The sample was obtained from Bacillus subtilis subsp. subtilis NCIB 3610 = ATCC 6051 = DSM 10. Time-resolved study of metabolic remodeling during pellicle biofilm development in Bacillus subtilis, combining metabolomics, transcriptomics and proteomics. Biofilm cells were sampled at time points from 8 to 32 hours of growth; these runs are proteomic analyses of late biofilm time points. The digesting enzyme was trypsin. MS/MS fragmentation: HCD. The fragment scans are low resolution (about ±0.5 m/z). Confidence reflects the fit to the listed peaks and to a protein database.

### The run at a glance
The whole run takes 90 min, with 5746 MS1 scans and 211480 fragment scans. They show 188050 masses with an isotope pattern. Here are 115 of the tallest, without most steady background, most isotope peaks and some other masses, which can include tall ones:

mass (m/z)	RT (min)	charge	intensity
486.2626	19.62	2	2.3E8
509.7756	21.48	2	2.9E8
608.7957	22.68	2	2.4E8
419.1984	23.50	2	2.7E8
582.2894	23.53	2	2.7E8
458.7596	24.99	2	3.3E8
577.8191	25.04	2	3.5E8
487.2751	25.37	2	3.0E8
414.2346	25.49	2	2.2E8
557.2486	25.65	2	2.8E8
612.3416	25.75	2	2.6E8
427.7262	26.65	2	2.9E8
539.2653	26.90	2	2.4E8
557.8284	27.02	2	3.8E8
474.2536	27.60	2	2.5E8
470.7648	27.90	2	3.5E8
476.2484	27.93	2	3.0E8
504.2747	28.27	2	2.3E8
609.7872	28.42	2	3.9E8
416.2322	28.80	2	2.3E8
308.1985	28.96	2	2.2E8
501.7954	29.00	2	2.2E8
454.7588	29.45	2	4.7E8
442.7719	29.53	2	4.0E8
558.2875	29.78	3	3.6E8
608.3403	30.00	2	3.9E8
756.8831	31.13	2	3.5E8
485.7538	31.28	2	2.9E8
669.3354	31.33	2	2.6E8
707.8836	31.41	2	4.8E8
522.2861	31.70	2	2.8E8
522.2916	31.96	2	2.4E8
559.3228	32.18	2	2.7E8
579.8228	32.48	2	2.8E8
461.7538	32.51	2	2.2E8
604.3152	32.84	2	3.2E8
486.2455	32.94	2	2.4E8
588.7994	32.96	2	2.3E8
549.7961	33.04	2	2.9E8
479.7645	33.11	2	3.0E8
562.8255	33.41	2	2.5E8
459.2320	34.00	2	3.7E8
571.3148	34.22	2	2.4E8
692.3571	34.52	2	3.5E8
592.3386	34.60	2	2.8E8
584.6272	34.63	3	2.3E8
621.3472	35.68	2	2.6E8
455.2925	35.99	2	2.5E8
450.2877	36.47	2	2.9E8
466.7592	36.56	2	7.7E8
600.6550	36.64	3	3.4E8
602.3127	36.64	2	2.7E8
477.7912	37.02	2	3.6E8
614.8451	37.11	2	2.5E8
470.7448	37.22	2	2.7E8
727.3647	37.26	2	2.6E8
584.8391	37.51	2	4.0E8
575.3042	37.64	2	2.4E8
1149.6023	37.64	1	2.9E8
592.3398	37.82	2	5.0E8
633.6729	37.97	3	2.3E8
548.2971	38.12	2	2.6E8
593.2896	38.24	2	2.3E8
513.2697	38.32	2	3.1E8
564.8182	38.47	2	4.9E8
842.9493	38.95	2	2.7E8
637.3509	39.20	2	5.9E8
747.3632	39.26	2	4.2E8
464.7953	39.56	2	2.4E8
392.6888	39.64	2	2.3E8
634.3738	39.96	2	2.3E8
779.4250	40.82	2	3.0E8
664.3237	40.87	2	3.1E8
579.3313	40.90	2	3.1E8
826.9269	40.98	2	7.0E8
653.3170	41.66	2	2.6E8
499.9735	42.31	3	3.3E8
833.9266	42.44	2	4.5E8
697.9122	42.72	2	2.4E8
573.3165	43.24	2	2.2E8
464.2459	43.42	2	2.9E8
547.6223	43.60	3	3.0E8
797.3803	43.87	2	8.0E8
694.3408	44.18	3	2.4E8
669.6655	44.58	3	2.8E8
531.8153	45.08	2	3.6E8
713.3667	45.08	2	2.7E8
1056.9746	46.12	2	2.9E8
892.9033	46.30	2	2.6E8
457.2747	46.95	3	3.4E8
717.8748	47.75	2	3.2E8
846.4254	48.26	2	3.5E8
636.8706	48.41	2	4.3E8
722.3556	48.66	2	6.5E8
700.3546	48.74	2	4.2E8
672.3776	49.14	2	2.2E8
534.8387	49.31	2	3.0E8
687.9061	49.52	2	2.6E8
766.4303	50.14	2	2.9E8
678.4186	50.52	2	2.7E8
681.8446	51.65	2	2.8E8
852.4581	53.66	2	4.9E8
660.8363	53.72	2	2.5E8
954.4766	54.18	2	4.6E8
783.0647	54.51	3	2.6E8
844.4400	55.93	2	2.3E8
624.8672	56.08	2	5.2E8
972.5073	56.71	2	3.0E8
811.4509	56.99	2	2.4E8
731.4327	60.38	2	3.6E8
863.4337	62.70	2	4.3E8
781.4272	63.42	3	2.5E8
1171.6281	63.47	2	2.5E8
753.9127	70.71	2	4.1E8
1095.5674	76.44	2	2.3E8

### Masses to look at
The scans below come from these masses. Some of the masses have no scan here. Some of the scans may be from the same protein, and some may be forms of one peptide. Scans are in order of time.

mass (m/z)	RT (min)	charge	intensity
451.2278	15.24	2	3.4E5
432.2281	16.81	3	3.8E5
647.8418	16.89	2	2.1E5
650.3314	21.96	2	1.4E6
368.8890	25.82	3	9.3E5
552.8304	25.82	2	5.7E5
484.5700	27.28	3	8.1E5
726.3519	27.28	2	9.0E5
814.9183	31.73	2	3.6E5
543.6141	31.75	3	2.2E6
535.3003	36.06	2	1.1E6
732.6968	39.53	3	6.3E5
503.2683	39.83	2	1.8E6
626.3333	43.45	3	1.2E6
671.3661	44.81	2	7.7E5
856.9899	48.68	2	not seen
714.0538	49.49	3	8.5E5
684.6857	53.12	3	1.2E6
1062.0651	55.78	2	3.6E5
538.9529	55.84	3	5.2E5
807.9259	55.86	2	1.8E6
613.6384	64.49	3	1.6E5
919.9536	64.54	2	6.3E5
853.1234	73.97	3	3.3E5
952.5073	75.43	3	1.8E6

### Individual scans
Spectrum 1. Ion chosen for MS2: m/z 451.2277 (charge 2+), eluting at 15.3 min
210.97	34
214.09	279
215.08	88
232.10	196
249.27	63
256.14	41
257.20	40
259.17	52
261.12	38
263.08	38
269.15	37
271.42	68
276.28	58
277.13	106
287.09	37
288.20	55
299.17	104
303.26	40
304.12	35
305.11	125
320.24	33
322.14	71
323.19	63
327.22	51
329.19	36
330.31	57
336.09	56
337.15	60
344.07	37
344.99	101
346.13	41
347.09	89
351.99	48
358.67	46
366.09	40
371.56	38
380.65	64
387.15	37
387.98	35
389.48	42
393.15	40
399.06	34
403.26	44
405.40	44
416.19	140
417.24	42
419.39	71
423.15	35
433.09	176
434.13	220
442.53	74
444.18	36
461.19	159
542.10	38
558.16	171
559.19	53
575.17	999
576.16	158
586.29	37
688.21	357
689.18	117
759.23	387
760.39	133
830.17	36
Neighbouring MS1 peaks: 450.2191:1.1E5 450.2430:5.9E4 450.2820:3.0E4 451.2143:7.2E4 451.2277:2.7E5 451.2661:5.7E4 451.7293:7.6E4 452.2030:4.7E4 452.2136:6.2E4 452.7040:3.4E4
Likeliest peptide: AAAINNDGR
Estimated confidence: near certain, 99%
Source protein: Polyketide synthase PksL (pksL, Q05470)
Peaks accounted for:
575.17 y5
759.23 y7
688.21 y6
214.09 b3
232.10 y2
558.16 y5-NH3
461.19 y4
576.16 y5+i
416.19 y8(2+)
760.39 y7+i
689.18 y6+i
299.17 a4
347.09 y3
559.19 y5-NH3+i
327.22 b4
329.19 y3-H2O
423.15 b5-H2O

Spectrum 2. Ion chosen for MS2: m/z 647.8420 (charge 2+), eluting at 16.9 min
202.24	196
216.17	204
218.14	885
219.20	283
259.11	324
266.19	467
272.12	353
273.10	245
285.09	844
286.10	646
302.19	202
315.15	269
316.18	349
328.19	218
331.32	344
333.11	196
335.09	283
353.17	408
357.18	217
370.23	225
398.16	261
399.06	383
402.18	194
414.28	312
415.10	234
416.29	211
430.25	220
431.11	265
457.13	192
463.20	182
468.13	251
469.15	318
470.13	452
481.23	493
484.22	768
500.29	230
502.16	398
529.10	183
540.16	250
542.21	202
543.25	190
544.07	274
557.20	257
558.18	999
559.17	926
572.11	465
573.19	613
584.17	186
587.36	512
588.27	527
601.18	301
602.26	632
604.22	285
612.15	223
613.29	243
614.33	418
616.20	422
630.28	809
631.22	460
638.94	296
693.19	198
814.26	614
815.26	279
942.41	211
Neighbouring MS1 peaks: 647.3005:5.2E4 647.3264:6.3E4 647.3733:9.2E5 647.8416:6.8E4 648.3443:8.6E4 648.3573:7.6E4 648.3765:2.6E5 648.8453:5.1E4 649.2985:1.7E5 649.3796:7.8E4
Likeliest peptide: SQHKPDPASLSK
Estimated confidence: near certain, 99%
Source protein: Polyketide synthase PksL (pksL, Q05470)
Peaks accounted for:
602.26 y6
814.26 y8
481.23 b4
353.17 b3
638.94 p-H2O(2+)
335.09 b3-H2O
815.26 y8+i
942.41 y9
216.17 b2 or y2-H2O
693.19 b6
463.20 b4-H2O

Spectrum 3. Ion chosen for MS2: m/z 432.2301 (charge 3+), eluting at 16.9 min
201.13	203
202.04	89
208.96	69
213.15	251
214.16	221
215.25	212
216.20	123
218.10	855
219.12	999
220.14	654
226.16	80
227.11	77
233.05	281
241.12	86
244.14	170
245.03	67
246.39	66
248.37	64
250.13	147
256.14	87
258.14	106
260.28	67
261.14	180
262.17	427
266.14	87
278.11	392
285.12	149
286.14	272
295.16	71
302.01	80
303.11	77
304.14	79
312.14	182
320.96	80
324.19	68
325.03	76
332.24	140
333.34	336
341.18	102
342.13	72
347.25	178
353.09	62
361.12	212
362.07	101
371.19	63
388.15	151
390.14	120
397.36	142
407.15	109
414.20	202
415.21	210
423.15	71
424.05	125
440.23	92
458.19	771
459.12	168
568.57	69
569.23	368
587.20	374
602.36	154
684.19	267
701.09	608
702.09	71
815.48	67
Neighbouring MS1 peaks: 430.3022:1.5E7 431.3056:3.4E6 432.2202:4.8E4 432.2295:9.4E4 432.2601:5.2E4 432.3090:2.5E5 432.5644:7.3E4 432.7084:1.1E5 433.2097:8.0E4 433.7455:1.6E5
Likeliest peptide: SQHKPDPASLSK
Estimated confidence: very likely, 85%
Source protein: Polyketide synthase PksL (pksL, Q05470)
Peaks accounted for:
347.25 y3
602.36 y6
241.12 b4(2+)
302.01 y6(2+)
325.03 a3
353.09 b3

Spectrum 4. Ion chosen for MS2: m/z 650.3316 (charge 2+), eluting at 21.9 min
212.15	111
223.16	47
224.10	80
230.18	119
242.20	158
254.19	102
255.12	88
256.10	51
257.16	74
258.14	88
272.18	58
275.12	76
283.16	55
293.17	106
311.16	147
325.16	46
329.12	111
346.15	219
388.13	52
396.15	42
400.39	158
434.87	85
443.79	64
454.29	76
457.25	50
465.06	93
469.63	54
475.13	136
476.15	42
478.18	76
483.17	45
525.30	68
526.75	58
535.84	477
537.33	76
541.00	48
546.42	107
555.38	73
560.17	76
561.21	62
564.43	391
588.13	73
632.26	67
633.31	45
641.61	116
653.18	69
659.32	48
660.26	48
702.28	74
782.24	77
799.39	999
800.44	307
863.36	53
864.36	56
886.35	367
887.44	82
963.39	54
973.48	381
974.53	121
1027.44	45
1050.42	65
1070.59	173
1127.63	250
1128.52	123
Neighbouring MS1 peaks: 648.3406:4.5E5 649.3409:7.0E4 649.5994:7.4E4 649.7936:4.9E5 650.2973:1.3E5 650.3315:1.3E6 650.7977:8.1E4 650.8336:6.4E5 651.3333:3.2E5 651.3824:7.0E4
Likeliest peptide: TAGPSSPNLEAQK
Estimated confidence: near certain, 99%
Source protein: Polyketide synthase PksL (pksL, Q05470)
Peaks accounted for:
799.39 y7
535.84 y10(2+)
564.43 y11(2+)
973.48 y9
886.35 y8
800.44 y7+i
1127.63 y11
346.15 y3
1070.59 y10
400.39 y7(2+)
475.13 y4
1128.52 y11+i
974.53 y9+i
230.18 b3
641.61 p-H2O(2+)
212.15 b3-H2O
329.12 y3-NH3
258.14 y2-NH3
434.87 y8-H2O(2+)
887.44 y8+i
275.12 y2
702.28 y6
257.16 y2-H2O
588.13 y5
443.79 y8(2+)
457.25 y4-H2O
483.17 b6-H2O
396.15 b5-H2O
476.15 y4+i

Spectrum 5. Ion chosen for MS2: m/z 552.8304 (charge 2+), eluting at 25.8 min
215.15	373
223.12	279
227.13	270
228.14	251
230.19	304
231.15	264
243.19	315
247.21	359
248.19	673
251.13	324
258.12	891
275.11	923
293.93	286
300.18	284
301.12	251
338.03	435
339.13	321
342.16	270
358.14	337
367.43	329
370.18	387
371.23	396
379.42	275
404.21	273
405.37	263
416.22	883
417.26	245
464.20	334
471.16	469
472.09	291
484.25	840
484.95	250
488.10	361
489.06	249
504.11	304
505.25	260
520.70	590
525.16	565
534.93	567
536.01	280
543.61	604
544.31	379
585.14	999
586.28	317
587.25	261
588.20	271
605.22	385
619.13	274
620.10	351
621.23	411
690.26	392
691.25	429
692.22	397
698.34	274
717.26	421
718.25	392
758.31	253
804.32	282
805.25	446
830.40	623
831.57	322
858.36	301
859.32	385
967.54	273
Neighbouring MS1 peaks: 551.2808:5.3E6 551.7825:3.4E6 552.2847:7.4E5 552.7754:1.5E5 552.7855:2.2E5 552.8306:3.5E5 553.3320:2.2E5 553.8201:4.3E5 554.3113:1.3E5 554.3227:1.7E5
Likeliest peptide: HHLTVLGVTK
Estimated confidence: near certain, 99%
Source protein: Polyketide synthase PksL (pksL, Q05470)
Peaks accounted for:
275.11 b2
484.25 y9(2+)
248.19 y2
830.40 y8
543.61 p-H2O(2+)
471.16 b4-H2O
717.26 y7
370.18 b3-H2O
247.21 a2
831.57 y8+i
404.21 y4
967.54 y9
588.20 b5
758.31 b7

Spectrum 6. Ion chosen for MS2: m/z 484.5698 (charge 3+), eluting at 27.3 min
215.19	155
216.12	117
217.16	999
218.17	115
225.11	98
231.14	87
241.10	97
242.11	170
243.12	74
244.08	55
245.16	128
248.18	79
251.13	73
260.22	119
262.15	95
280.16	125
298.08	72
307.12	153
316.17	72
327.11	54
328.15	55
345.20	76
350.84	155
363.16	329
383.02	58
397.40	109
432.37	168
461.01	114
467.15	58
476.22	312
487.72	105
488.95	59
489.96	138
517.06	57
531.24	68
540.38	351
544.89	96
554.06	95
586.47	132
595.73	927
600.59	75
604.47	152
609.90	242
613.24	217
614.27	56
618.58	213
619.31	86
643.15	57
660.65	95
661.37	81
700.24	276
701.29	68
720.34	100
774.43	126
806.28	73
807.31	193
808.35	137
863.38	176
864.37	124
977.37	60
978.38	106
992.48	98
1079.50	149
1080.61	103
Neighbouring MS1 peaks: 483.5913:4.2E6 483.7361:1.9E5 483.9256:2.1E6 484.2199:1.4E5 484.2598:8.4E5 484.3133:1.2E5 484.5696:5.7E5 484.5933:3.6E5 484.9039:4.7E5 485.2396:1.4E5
Likeliest peptide: MLQSEYSHLTSR
Estimated confidence: near certain, 99%
Source protein: Polyketide synthase PksL (pksL, Q05470)
Peaks accounted for:
217.16 a2
595.73 b10(2+)
540.38 y9(2+)
363.16 y3
476.22 y4
700.24 y6
613.24 y5
863.38 y7
432.37 y7(2+)
350.84 y6(2+)
307.12 y5(2+)
604.47 y10(2+)
1079.50 y9
245.16 b2
864.37 y7+i
487.72 y8-H2O(2+)
1080.61 y9+i
992.48 y8
262.15 y2
660.65 y11(2+)
531.24 y9-H2O(2+)
701.29 y6+i
614.27 y5+i

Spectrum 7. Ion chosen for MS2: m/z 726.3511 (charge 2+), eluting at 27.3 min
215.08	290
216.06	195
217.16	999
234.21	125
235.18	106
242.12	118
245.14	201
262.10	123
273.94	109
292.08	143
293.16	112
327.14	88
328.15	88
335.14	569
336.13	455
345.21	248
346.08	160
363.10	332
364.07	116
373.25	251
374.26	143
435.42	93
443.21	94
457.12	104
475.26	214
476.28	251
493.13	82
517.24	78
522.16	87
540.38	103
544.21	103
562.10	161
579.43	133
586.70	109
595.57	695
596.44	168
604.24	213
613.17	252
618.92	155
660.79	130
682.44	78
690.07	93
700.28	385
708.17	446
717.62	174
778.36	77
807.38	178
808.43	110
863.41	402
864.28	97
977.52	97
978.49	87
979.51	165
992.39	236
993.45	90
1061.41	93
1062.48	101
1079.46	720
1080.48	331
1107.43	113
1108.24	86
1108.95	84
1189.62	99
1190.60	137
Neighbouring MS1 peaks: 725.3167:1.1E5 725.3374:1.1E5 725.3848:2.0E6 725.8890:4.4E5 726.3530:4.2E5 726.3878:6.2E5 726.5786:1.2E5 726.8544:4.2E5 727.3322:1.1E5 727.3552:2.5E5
Same neutral mass as scan 6, in a different charge state and at about the same time. The peaks in common include that scan's y5, y6, y7, y8, y9, y9(2+), y10(2+) and y11(2+).
Likeliest peptide: MLQSEYSHLTSR
Estimated confidence: near certain, 99%
Source protein: Polyketide synthase PksL (pksL, Q05470)
Peaks accounted for:
217.16 a2
1079.46 y9
863.41 y7
700.28 y6
363.10 y3
1080.48 y9+i
613.17 y5
373.25 b3
476.28 y4
345.21 a3 or y3-H2O
992.39 y8
604.24 y10(2+)
245.14 b2
717.62 p-H2O(2+)
1190.60 b10
660.79 y11(2+)
262.10 y2
364.07 y3+i
540.38 y9(2+)
1062.48 y9-NH3
864.28 y7+i
443.21 b4-NH3
993.45 y8+i
682.44 y6-H2O

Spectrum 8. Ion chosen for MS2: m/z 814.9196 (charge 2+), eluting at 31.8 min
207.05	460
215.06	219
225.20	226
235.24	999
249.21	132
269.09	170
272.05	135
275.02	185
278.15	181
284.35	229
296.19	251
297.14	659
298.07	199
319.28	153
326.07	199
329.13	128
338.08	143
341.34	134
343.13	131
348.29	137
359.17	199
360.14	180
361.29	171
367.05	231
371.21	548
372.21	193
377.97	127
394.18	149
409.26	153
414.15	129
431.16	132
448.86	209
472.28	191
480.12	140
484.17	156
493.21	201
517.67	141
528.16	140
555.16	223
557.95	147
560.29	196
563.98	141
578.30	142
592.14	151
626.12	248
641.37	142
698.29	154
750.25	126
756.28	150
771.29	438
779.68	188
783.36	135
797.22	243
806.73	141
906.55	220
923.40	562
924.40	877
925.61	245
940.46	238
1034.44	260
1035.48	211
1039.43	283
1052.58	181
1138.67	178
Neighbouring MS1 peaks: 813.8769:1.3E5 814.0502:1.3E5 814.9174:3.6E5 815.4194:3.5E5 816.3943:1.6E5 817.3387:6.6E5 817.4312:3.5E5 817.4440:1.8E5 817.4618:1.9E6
Likeliest peptide: AYLTEQPAEAALSHK
Estimated confidence: near certain, 99%
Source protein: Polyketide synthase PksL (pksL, Q05470)
Peaks accounted for:
235.24 b2
923.40 y9
371.21 y3
207.05 a2
1034.44 y10-NH3
626.12 y6
555.16 y5
1035.48 y10-NH3+i
560.29 b5-H2O
372.21 y3+i
484.17 y4
578.30 b5
641.37 y12(2+)
348.29 b3
431.16 b4-H2O

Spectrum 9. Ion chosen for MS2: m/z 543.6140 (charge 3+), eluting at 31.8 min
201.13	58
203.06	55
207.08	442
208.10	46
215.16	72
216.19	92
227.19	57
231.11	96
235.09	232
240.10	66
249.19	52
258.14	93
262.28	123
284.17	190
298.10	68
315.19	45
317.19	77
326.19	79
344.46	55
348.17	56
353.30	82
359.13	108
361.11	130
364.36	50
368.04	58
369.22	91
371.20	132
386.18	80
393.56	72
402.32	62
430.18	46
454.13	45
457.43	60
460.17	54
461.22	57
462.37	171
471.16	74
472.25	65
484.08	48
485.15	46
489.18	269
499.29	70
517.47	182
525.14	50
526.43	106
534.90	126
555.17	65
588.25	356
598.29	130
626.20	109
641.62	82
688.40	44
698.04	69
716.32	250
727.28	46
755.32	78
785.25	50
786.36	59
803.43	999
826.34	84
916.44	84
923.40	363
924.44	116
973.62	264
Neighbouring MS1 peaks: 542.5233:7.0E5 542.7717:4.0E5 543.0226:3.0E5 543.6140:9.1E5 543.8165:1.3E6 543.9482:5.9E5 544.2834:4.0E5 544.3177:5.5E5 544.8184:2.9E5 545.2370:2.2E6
Same neutral mass as scan 8, at another charge and at about the same time. The peaks in common include scan 8's b2, b3, y3, y6, y9 and y12(2+).
Likeliest peptide: AYLTEQPAEAALSHK
Estimated confidence: near certain, 99%
Source protein: Polyketide synthase PksL (pksL, Q05470)
Peaks accounted for:
803.43 b7
207.08 a2
923.40 y9
235.09 b2
284.17 y2
517.47 y10-H2O(2+)
462.37 y9(2+)
371.20 y3
924.44 y9+i
626.20 y6
526.43 y10(2+)
369.22 y7-H2O(2+)
826.34 y8
641.62 y12(2+)
755.32 y7
698.04 y13(2+)
402.32 b7(2+)
786.36 b7-NH3
348.17 b3
688.40 b6-H2O

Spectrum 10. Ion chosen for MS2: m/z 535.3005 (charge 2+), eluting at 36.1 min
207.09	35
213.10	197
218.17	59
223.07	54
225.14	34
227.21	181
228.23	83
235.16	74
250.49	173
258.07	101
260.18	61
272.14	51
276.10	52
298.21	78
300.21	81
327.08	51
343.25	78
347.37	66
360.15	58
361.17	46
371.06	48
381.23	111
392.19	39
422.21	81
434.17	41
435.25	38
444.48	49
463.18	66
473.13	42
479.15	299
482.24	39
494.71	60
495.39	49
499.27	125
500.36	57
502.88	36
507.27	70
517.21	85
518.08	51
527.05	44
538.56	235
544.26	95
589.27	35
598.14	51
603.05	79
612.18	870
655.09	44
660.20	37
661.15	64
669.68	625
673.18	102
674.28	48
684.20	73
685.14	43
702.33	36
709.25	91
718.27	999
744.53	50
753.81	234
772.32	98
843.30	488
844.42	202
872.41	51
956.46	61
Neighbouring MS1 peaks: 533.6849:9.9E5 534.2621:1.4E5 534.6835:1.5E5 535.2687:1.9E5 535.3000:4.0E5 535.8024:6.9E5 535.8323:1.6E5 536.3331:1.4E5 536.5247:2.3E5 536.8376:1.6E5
Likeliest peptide: LIAVEYYAK
Estimated confidence: near certain, 99%
Source protein: Polyketide synthase PksL (pksL, Q05470)
Peaks accounted for:
843.30 y7
479.15 y8(2+)
844.42 y7+i
227.21 b2
381.23 y3
673.18 y5
772.32 y6
544.26 y4
422.21 y7(2+)
298.21 b3
956.46 y8
218.17 y2
674.28 y5+i

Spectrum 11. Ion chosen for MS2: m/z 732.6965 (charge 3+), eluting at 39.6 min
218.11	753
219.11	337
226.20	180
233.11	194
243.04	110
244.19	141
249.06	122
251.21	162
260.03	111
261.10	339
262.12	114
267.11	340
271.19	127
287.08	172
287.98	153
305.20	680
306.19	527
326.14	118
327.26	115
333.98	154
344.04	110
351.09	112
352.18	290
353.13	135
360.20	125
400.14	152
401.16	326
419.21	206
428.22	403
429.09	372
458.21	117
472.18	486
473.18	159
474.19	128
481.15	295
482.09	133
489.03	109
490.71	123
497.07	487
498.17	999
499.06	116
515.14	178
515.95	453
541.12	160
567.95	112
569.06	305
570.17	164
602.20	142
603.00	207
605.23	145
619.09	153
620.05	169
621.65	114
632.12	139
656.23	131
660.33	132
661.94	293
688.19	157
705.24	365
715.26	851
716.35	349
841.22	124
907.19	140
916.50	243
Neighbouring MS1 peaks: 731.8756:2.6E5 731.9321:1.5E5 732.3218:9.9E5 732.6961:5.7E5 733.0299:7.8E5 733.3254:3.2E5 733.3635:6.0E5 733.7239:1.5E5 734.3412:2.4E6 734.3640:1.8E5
Likeliest peptide: TIHETMGAIGGVIHC(cam)AGMVNK
Estimated confidence: very likely, 90%
Source protein: Polyketide synthase PksL (pksL, Q05470)
Peaks accounted for:
261.10 y2
481.15 b4
352.18 b3
916.50 y8
360.20 y3
841.22 b8

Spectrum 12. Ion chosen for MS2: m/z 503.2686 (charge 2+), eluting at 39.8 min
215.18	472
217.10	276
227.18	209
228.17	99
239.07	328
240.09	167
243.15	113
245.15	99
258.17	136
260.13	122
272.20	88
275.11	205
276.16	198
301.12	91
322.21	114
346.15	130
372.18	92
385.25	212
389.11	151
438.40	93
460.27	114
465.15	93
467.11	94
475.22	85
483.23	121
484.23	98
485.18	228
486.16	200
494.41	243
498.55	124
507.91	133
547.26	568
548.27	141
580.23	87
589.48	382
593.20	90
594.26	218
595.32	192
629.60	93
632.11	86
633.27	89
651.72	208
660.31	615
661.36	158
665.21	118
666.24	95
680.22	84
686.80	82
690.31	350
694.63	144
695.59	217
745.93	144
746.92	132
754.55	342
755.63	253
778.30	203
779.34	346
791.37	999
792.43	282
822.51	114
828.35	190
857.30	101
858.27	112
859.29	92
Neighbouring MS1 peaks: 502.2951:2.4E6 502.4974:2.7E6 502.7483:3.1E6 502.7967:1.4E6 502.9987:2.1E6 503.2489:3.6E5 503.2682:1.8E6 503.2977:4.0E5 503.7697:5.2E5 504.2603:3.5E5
Likeliest peptide: DVMLSALEK
Estimated confidence: near certain, 99%
Source protein: Polyketide synthase PksL (pksL, Q05470)
Peaks accounted for:
791.37 y7
660.31 y6
547.26 y5
215.18 b2
792.43 y7+i
494.41 p-H2O(2+)
276.16 y2
661.36 y6+i
389.11 y3
548.27 y5+i
346.15 b3
460.27 y4
372.18 y3-NH3

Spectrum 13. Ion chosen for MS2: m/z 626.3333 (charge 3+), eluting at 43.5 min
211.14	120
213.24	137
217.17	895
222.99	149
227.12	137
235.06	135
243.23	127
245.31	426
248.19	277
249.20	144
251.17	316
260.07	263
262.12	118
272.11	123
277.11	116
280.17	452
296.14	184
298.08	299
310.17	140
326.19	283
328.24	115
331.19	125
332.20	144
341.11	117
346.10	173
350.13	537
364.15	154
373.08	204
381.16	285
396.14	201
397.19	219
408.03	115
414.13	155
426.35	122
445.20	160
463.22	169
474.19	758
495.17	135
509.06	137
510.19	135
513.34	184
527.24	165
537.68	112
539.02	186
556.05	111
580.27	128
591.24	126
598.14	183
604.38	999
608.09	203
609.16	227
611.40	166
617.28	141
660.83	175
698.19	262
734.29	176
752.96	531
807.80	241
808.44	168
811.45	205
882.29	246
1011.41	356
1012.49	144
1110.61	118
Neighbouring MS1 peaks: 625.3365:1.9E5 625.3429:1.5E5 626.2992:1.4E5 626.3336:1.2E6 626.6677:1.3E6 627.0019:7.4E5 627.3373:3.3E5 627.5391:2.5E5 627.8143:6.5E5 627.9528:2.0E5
Likeliest peptide: LMQPSLPVEALSHPETK
Estimated confidence: near certain, 99%
Source protein: Polyketide synthase PksL (pksL, Q05470)
Peaks accounted for:
604.38 y11(2+)
217.17 a2
474.19 y4
350.13 y6(2+)
752.96 y14(2+)
245.31 b2
1011.41 y9
248.19 y2
698.19 y6
882.29 y8 or y16(2+)
811.45 y7
373.08 b3
660.83 y12(2+)
611.40 y5
1012.49 y9+i
227.12 b2-H2O
1110.61 y10
556.05 y10(2+)

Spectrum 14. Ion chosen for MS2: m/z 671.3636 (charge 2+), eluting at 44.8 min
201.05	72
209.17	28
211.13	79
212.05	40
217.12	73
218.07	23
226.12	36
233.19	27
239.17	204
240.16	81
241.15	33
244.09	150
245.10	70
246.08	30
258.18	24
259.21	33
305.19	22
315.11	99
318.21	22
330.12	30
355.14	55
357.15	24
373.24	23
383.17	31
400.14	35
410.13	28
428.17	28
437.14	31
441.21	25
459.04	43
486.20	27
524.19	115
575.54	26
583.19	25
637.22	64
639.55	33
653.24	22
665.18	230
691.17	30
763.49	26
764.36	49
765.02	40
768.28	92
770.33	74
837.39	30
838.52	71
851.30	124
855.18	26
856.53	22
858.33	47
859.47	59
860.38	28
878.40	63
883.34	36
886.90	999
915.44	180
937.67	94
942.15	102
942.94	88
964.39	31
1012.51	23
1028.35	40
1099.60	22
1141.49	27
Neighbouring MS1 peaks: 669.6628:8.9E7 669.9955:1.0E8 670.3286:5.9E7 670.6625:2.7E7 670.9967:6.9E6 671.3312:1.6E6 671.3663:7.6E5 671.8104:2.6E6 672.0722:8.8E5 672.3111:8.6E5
Likeliest peptide: SLEEIGQVLEPK
Estimated confidence: very likely, 90%
Source protein: Polyketide synthase PksL (pksL, Q05470)
Peaks accounted for:
244.09 y2
770.33 y7
201.05 b2
838.52 b8-H2O
355.14 y3-H2O
459.04 b4
226.12 y2-H2O
883.34 y8
330.12 b3
486.20 y4
1141.49 y10
441.21 b4-H2O
1012.51 y9
373.24 y3
856.53 b8

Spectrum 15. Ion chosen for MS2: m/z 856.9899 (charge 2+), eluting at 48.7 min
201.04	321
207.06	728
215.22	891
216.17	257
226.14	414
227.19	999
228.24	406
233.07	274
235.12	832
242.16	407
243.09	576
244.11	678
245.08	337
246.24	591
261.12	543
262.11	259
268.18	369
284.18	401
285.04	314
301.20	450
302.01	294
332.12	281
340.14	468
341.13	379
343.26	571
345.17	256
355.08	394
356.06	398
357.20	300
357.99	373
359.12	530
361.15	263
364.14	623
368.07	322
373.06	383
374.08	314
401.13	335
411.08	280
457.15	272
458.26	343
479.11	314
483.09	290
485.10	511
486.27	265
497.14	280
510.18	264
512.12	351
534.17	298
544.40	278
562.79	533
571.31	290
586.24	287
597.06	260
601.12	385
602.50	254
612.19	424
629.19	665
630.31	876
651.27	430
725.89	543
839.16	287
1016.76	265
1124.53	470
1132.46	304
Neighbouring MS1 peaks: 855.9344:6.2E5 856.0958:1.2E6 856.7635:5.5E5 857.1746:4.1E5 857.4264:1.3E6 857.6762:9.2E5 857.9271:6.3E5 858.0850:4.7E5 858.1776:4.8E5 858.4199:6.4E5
Likeliest peptide: RADGVILGEGVGMVLVK
Estimated confidence: near certain, 99%
Source protein: Polyketide synthase PksL (pksL, Q05470)
Peaks accounted for:
246.24 y2
343.26 b3
359.12 y3
1124.53 b12
458.26 y4
571.31 y5-H2O

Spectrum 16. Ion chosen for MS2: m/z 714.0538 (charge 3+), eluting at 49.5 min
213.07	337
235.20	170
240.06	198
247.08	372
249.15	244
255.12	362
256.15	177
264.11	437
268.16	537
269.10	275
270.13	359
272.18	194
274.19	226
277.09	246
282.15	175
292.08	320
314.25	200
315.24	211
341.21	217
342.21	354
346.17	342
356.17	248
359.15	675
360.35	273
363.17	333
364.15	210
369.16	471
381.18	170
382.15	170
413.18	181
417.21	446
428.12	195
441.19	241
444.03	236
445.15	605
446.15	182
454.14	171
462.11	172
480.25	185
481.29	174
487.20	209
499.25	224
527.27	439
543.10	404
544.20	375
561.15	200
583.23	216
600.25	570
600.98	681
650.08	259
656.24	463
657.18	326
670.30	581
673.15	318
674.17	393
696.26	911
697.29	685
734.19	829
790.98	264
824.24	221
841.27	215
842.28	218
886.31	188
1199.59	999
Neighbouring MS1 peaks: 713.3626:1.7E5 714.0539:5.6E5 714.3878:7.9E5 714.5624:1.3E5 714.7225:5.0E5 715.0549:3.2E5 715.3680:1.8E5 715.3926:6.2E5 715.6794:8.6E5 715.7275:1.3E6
Likeliest peptide: QYAVVLPAVPDTNVWKPDK
Estimated confidence: near certain, 99%
Source protein: Polyketide synthase PksL (pksL, Q05470)
Peaks accounted for:
1199.59 y10
734.19 y13(2+) or b14(2+)
359.15 y3
600.25 y10(2+)
527.27 y14(3+)
264.11 a2
674.17 b6
363.17 b3
292.08 b2
673.15 y5
650.08 y11(2+)
444.03 y7(2+) or b4-H2O
274.19 b2-H2O
842.28 b8
341.21 y3-H2O
487.20 y4
561.15 b5
886.31 y7
462.11 b4

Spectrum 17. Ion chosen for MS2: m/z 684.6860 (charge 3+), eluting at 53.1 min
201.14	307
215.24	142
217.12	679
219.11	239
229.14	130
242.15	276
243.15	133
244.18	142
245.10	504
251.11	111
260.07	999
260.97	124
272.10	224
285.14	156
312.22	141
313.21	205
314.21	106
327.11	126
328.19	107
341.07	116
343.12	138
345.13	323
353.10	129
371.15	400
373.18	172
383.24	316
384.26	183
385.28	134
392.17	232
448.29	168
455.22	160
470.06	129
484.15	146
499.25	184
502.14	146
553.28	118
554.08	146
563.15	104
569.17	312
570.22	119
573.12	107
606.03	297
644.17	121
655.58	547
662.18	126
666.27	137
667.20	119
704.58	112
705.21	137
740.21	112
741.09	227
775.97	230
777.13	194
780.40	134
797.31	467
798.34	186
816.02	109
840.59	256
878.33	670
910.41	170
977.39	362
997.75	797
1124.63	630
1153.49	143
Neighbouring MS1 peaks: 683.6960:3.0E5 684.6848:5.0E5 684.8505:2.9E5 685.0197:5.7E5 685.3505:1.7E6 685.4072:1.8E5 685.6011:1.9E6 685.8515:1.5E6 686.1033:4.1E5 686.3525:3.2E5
Likeliest peptide: SGDIEAAVVGGVSLLDADAHR
Estimated confidence: near certain, 99%
Source protein: Polyketide synthase PksL (pksL, Q05470)
Peaks accounted for:
260.07 b3
997.75 y9
655.58 y13(2+)
797.31 y7
383.24 y3
569.17 y5
606.03 y12(2+)
242.15 b3-H2O
840.59 y17(2+)
775.97 y16(2+)
798.34 y7+i
499.25 y9(2+)
373.18 b4
910.41 y8
285.14 y5(2+)
484.15 b5-H2O
502.14 b5
1153.49 y11
312.22 y2
705.21 y14(2+)
666.27 y6-H2O
780.40 y7-NH3
644.17 b7
570.22 y5+i
573.12 b6

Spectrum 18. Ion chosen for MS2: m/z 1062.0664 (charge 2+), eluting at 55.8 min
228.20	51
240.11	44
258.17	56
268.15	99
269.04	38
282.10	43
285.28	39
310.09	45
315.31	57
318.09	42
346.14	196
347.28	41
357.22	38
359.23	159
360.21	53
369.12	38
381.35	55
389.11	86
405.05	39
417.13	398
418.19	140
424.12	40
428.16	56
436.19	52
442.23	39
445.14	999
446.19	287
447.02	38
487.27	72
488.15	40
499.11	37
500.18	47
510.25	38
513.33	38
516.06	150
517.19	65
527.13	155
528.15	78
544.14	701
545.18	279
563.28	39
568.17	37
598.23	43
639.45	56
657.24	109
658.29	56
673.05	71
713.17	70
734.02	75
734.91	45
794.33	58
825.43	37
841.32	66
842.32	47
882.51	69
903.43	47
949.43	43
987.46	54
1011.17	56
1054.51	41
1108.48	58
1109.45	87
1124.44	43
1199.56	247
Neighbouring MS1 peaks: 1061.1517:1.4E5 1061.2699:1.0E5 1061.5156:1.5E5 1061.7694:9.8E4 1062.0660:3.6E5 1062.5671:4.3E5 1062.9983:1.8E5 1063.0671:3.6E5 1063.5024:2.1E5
Relative to scan 16, this peptide measures about 17.02 Da lighter. Shared peaks include that scan's y3, y4 and y10. Shifted by that mass: scan 16's b3 to 346.14, b4 to 445.14, b5 to 544.14, b6 to 657.24, b8 to 825.43.
Likeliest peptide: (pyro)-QYAVVLPAVPDTNVWKPDK
Estimated confidence: near certain, 99%
Source protein: Polyketide synthase PksL (pksL, Q05470)
Peaks accounted for:
445.14 b4
544.14 b5
417.13 a4
446.19 b4+i
545.18 b5+i
1199.56 y10
346.14 b3
359.23 y3
527.13 b5-NH3
516.06 a5
657.24 b6
487.27 y4
258.17 b2-NH3
428.16 b4-NH3
658.29 b6+i
987.46 y8
360.21 y3+i
318.09 a3
825.43 b8

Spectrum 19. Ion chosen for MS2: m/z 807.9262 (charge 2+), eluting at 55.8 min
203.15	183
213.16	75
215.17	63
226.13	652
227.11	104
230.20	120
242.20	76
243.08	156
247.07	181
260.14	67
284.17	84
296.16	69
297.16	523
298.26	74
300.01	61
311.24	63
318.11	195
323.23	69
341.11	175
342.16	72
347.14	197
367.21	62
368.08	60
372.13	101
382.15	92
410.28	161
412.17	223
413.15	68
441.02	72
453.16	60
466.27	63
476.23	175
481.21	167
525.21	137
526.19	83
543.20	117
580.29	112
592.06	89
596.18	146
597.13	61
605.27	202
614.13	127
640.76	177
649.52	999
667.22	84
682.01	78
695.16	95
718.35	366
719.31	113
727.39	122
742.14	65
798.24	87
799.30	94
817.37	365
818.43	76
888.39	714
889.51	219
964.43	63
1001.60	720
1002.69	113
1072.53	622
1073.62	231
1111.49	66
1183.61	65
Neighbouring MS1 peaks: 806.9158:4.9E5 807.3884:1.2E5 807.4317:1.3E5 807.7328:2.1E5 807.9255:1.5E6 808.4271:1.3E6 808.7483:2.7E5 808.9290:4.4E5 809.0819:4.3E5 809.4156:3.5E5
Likeliest peptide: AMDPQALAVLEESLK
Estimated confidence: near certain, 99%
Source protein: Polyketide synthase PksL (pksL, Q05470)
Peaks accounted for:
649.52 y12(2+)
1001.60 y9
888.39 y8
1072.53 y10
718.35 y6
817.37 y7
1073.62 y10+i
889.51 y8+i
605.27 y5
347.14 y3
318.11 b3
203.15 b2
476.23 y4
243.08 y2-NH3
596.18 b6-H2O
525.21 b5-H2O
614.13 b6
727.39 b7
543.20 b5
719.31 y6+i
1002.69 y9+i
798.24 b8
818.43 y7+i
242.20 y2-H2O
260.14 y2
1111.49 a11
1183.61 y11-NH3
300.01 b3-H2O

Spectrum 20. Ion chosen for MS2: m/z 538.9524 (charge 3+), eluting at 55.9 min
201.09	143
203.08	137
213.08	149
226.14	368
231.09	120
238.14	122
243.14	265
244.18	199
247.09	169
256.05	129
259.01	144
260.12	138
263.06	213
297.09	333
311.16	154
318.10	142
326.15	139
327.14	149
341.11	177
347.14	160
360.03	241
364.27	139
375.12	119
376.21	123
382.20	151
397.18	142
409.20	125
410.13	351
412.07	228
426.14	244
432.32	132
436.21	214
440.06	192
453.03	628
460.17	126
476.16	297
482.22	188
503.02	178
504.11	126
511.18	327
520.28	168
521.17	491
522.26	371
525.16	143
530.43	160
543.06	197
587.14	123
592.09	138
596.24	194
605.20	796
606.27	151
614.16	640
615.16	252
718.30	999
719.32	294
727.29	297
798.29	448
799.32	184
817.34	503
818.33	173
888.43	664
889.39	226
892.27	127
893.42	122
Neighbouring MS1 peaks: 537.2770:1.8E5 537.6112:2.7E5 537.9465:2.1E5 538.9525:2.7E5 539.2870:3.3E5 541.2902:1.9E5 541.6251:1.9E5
The same neutral mass as scan 19, at another charge and at about the same time. Shared peaks include scan 19's b8, y2, y3, y4, y5, y6, y7 and y8.
Likeliest peptide: AMDPQALAVLEESLK
Estimated confidence: near certain, 99%
Source protein: Polyketide synthase PksL (pksL, Q05470)
Peaks accounted for:
718.30 y6
605.20 y5
888.43 y8
614.16 b6
817.34 y7
798.29 b8
476.16 y4
727.29 b7
719.32 y6+i
615.16 b6+i
889.39 y8+i
543.06 b5
799.32 b8+i
818.33 y7+i
347.14 y3
606.27 y5+i
525.16 b5-H2O
318.10 b3
364.27 b7(2+)
260.12 y2
203.08 b2
409.20 y7(2+)

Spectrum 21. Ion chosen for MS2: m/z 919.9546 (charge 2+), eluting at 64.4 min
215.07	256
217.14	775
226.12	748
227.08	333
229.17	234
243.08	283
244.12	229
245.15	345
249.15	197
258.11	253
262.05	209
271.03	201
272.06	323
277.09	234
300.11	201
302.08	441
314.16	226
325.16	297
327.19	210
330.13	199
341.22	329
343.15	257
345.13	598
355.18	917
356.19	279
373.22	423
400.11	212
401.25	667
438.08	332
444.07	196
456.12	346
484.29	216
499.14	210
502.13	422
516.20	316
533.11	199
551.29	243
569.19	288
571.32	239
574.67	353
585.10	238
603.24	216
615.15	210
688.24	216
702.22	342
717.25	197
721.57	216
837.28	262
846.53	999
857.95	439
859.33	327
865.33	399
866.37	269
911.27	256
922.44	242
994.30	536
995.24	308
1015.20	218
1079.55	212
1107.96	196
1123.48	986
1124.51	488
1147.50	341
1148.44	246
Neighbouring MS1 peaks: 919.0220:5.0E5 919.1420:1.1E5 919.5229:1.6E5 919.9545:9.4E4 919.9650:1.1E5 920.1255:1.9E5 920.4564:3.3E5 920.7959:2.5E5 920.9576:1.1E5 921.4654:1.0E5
Likeliest peptide: FPGAETLEEYWDLIR
Estimated confidence: near certain, 99%
Source protein: Polyketide synthase PksL (pksL, Q05470)
Peaks accounted for:
846.53 y14(2+)
1123.48 y8
355.18 b4-H2O
217.14 a2
401.25 y3
345.13 a4
994.30 y7
1124.51 y8+i
302.08 b3
373.22 b4
502.13 b5
865.33 y6
245.15 b2
702.22 y5
516.20 y4
995.24 y7+i
356.19 b4-H2O+i
866.37 y6+i
585.10 b6-H2O
603.24 b6
688.24 a7
499.14 y4-NH3
271.03 y2-NH3

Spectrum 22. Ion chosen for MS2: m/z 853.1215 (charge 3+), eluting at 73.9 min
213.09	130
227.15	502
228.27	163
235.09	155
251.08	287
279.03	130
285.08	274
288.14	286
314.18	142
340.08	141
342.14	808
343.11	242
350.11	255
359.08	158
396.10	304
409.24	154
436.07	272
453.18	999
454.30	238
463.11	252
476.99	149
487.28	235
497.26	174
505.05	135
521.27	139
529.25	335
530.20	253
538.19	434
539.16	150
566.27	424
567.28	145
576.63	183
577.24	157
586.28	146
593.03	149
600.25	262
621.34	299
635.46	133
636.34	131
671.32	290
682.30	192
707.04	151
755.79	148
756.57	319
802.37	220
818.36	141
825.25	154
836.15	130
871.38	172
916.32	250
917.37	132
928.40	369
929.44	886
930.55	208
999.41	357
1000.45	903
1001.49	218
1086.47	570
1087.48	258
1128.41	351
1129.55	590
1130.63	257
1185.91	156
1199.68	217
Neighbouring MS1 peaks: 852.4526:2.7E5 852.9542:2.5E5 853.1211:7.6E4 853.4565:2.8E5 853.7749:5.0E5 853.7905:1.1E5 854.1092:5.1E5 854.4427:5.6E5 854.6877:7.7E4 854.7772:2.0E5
Likeliest peptide: GPSIVLDTAC(cam)SSALVGLNMAIQALR
Estimated confidence: near certain, 99%
Source protein: Polyketide synthase PksL (pksL, Q05470)
Peaks accounted for:
1086.47 y10
621.34 b13-H2O(2+)
671.32 y6
288.14 y2
436.07 b5-H2O
600.25 y5
1087.48 y10+i
916.32 y8
487.28 y4
802.37 y7
682.30 b7
359.08 y3
917.37 y8+i

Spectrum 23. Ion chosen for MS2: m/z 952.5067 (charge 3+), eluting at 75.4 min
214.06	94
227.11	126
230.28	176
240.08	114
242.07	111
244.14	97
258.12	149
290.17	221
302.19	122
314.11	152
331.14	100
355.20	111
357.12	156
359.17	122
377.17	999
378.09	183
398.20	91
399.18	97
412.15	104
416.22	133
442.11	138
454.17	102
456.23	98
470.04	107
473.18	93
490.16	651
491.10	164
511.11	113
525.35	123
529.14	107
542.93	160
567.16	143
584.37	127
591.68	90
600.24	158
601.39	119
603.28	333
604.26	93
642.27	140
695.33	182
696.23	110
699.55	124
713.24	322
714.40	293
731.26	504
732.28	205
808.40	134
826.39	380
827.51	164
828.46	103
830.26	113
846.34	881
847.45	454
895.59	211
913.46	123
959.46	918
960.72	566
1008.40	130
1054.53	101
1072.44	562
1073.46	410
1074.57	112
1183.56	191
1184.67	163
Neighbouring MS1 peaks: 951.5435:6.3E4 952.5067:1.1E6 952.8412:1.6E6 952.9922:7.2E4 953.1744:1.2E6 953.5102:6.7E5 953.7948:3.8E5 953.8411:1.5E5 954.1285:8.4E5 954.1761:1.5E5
Likeliest peptide: ALEQTGLISLTNDEGLQLLDQILSDR
Estimated confidence: near certain, 99%
Source protein: Polyketide synthase PksL (pksL, Q05470)
Peaks accounted for:
377.17 y3
959.46 y8
846.34 y7
490.16 y4
1072.44 y9
731.26 y6
847.45 y7+i
1073.46 y9+i
826.39 b8
603.28 y5
713.24 b7
290.17 y2
732.28 y6+i
1183.56 b22(2+) or y10-NH3
378.09 y3+i
695.33 b7-H2O
827.51 b8+i
491.10 y4+i
600.24 b6
314.11 b3
442.11 b4
808.40 b8-H2O or y14(2+)
913.46 b9
302.19 y5(2+)
473.18 y4-NH3
604.26 y5+i

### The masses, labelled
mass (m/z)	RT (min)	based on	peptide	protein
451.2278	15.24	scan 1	AAAINNDGR	pksL
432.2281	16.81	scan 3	SQHKPDPASLSK	pksL
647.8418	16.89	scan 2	SQHKPDPASLSK	pksL
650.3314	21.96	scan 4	TAGPSSPNLEAQK	pksL
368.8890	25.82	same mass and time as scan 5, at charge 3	HHLTVLGVTK	pksL
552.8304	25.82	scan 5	HHLTVLGVTK	pksL
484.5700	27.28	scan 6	MLQSEYSHLTSR	pksL
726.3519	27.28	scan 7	MLQSEYSHLTSR	pksL
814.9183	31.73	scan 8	AYLTEQPAEAALSHK	pksL
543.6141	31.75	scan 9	AYLTEQPAEAALSHK	pksL
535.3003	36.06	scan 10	LIAVEYYAK	pksL
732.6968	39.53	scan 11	TIHETMGAIGGVIHC(cam)AGMVNK	pksL
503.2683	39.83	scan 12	DVMLSALEK	pksL
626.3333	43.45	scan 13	LMQPSLPVEALSHPETK	pksL
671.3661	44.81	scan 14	SLEEIGQVLEPK	pksL
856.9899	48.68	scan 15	RADGVILGEGVGMVLVK	pksL
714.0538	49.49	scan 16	QYAVVLPAVPDTNVWKPDK	pksL
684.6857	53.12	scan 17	SGDIEAAVVGGVSLLDADAHR	pksL
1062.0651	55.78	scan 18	(pyro)-QYAVVLPAVPDTNVWKPDK	pksL
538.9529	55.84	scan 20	AMDPQALAVLEESLK	pksL
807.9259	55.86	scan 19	AMDPQALAVLEESLK	pksL
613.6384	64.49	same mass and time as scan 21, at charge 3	FPGAETLEEYWDLIR	pksL
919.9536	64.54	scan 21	FPGAETLEEYWDLIR	pksL
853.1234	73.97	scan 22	GPSIVLDTAC(cam)SSALVGLNMAIQALR	pksL
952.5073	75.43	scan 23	ALEQTGLISLTNDEGLQLLDQILSDR	pksL

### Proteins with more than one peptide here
- Scans 1, 2, 3, 4, 5, 6, 7, 8, 9, 10, 11, 12, 13, 14, 15, 16, 17, 18, 19, 20, 21, 22 and 23: 18 peptides of Polyketide synthase PksL (pksL, Q05470). These scans cover residues 3582-3591, 3614-3625, 3641-3649, 3665-3679, 3773-3793, 3802-3813, 3892-3953, 4094-4108, 4153-4167, 4192-4203, 4228-4273, 4293-4309 and 4327-4357 of its 4538 residues.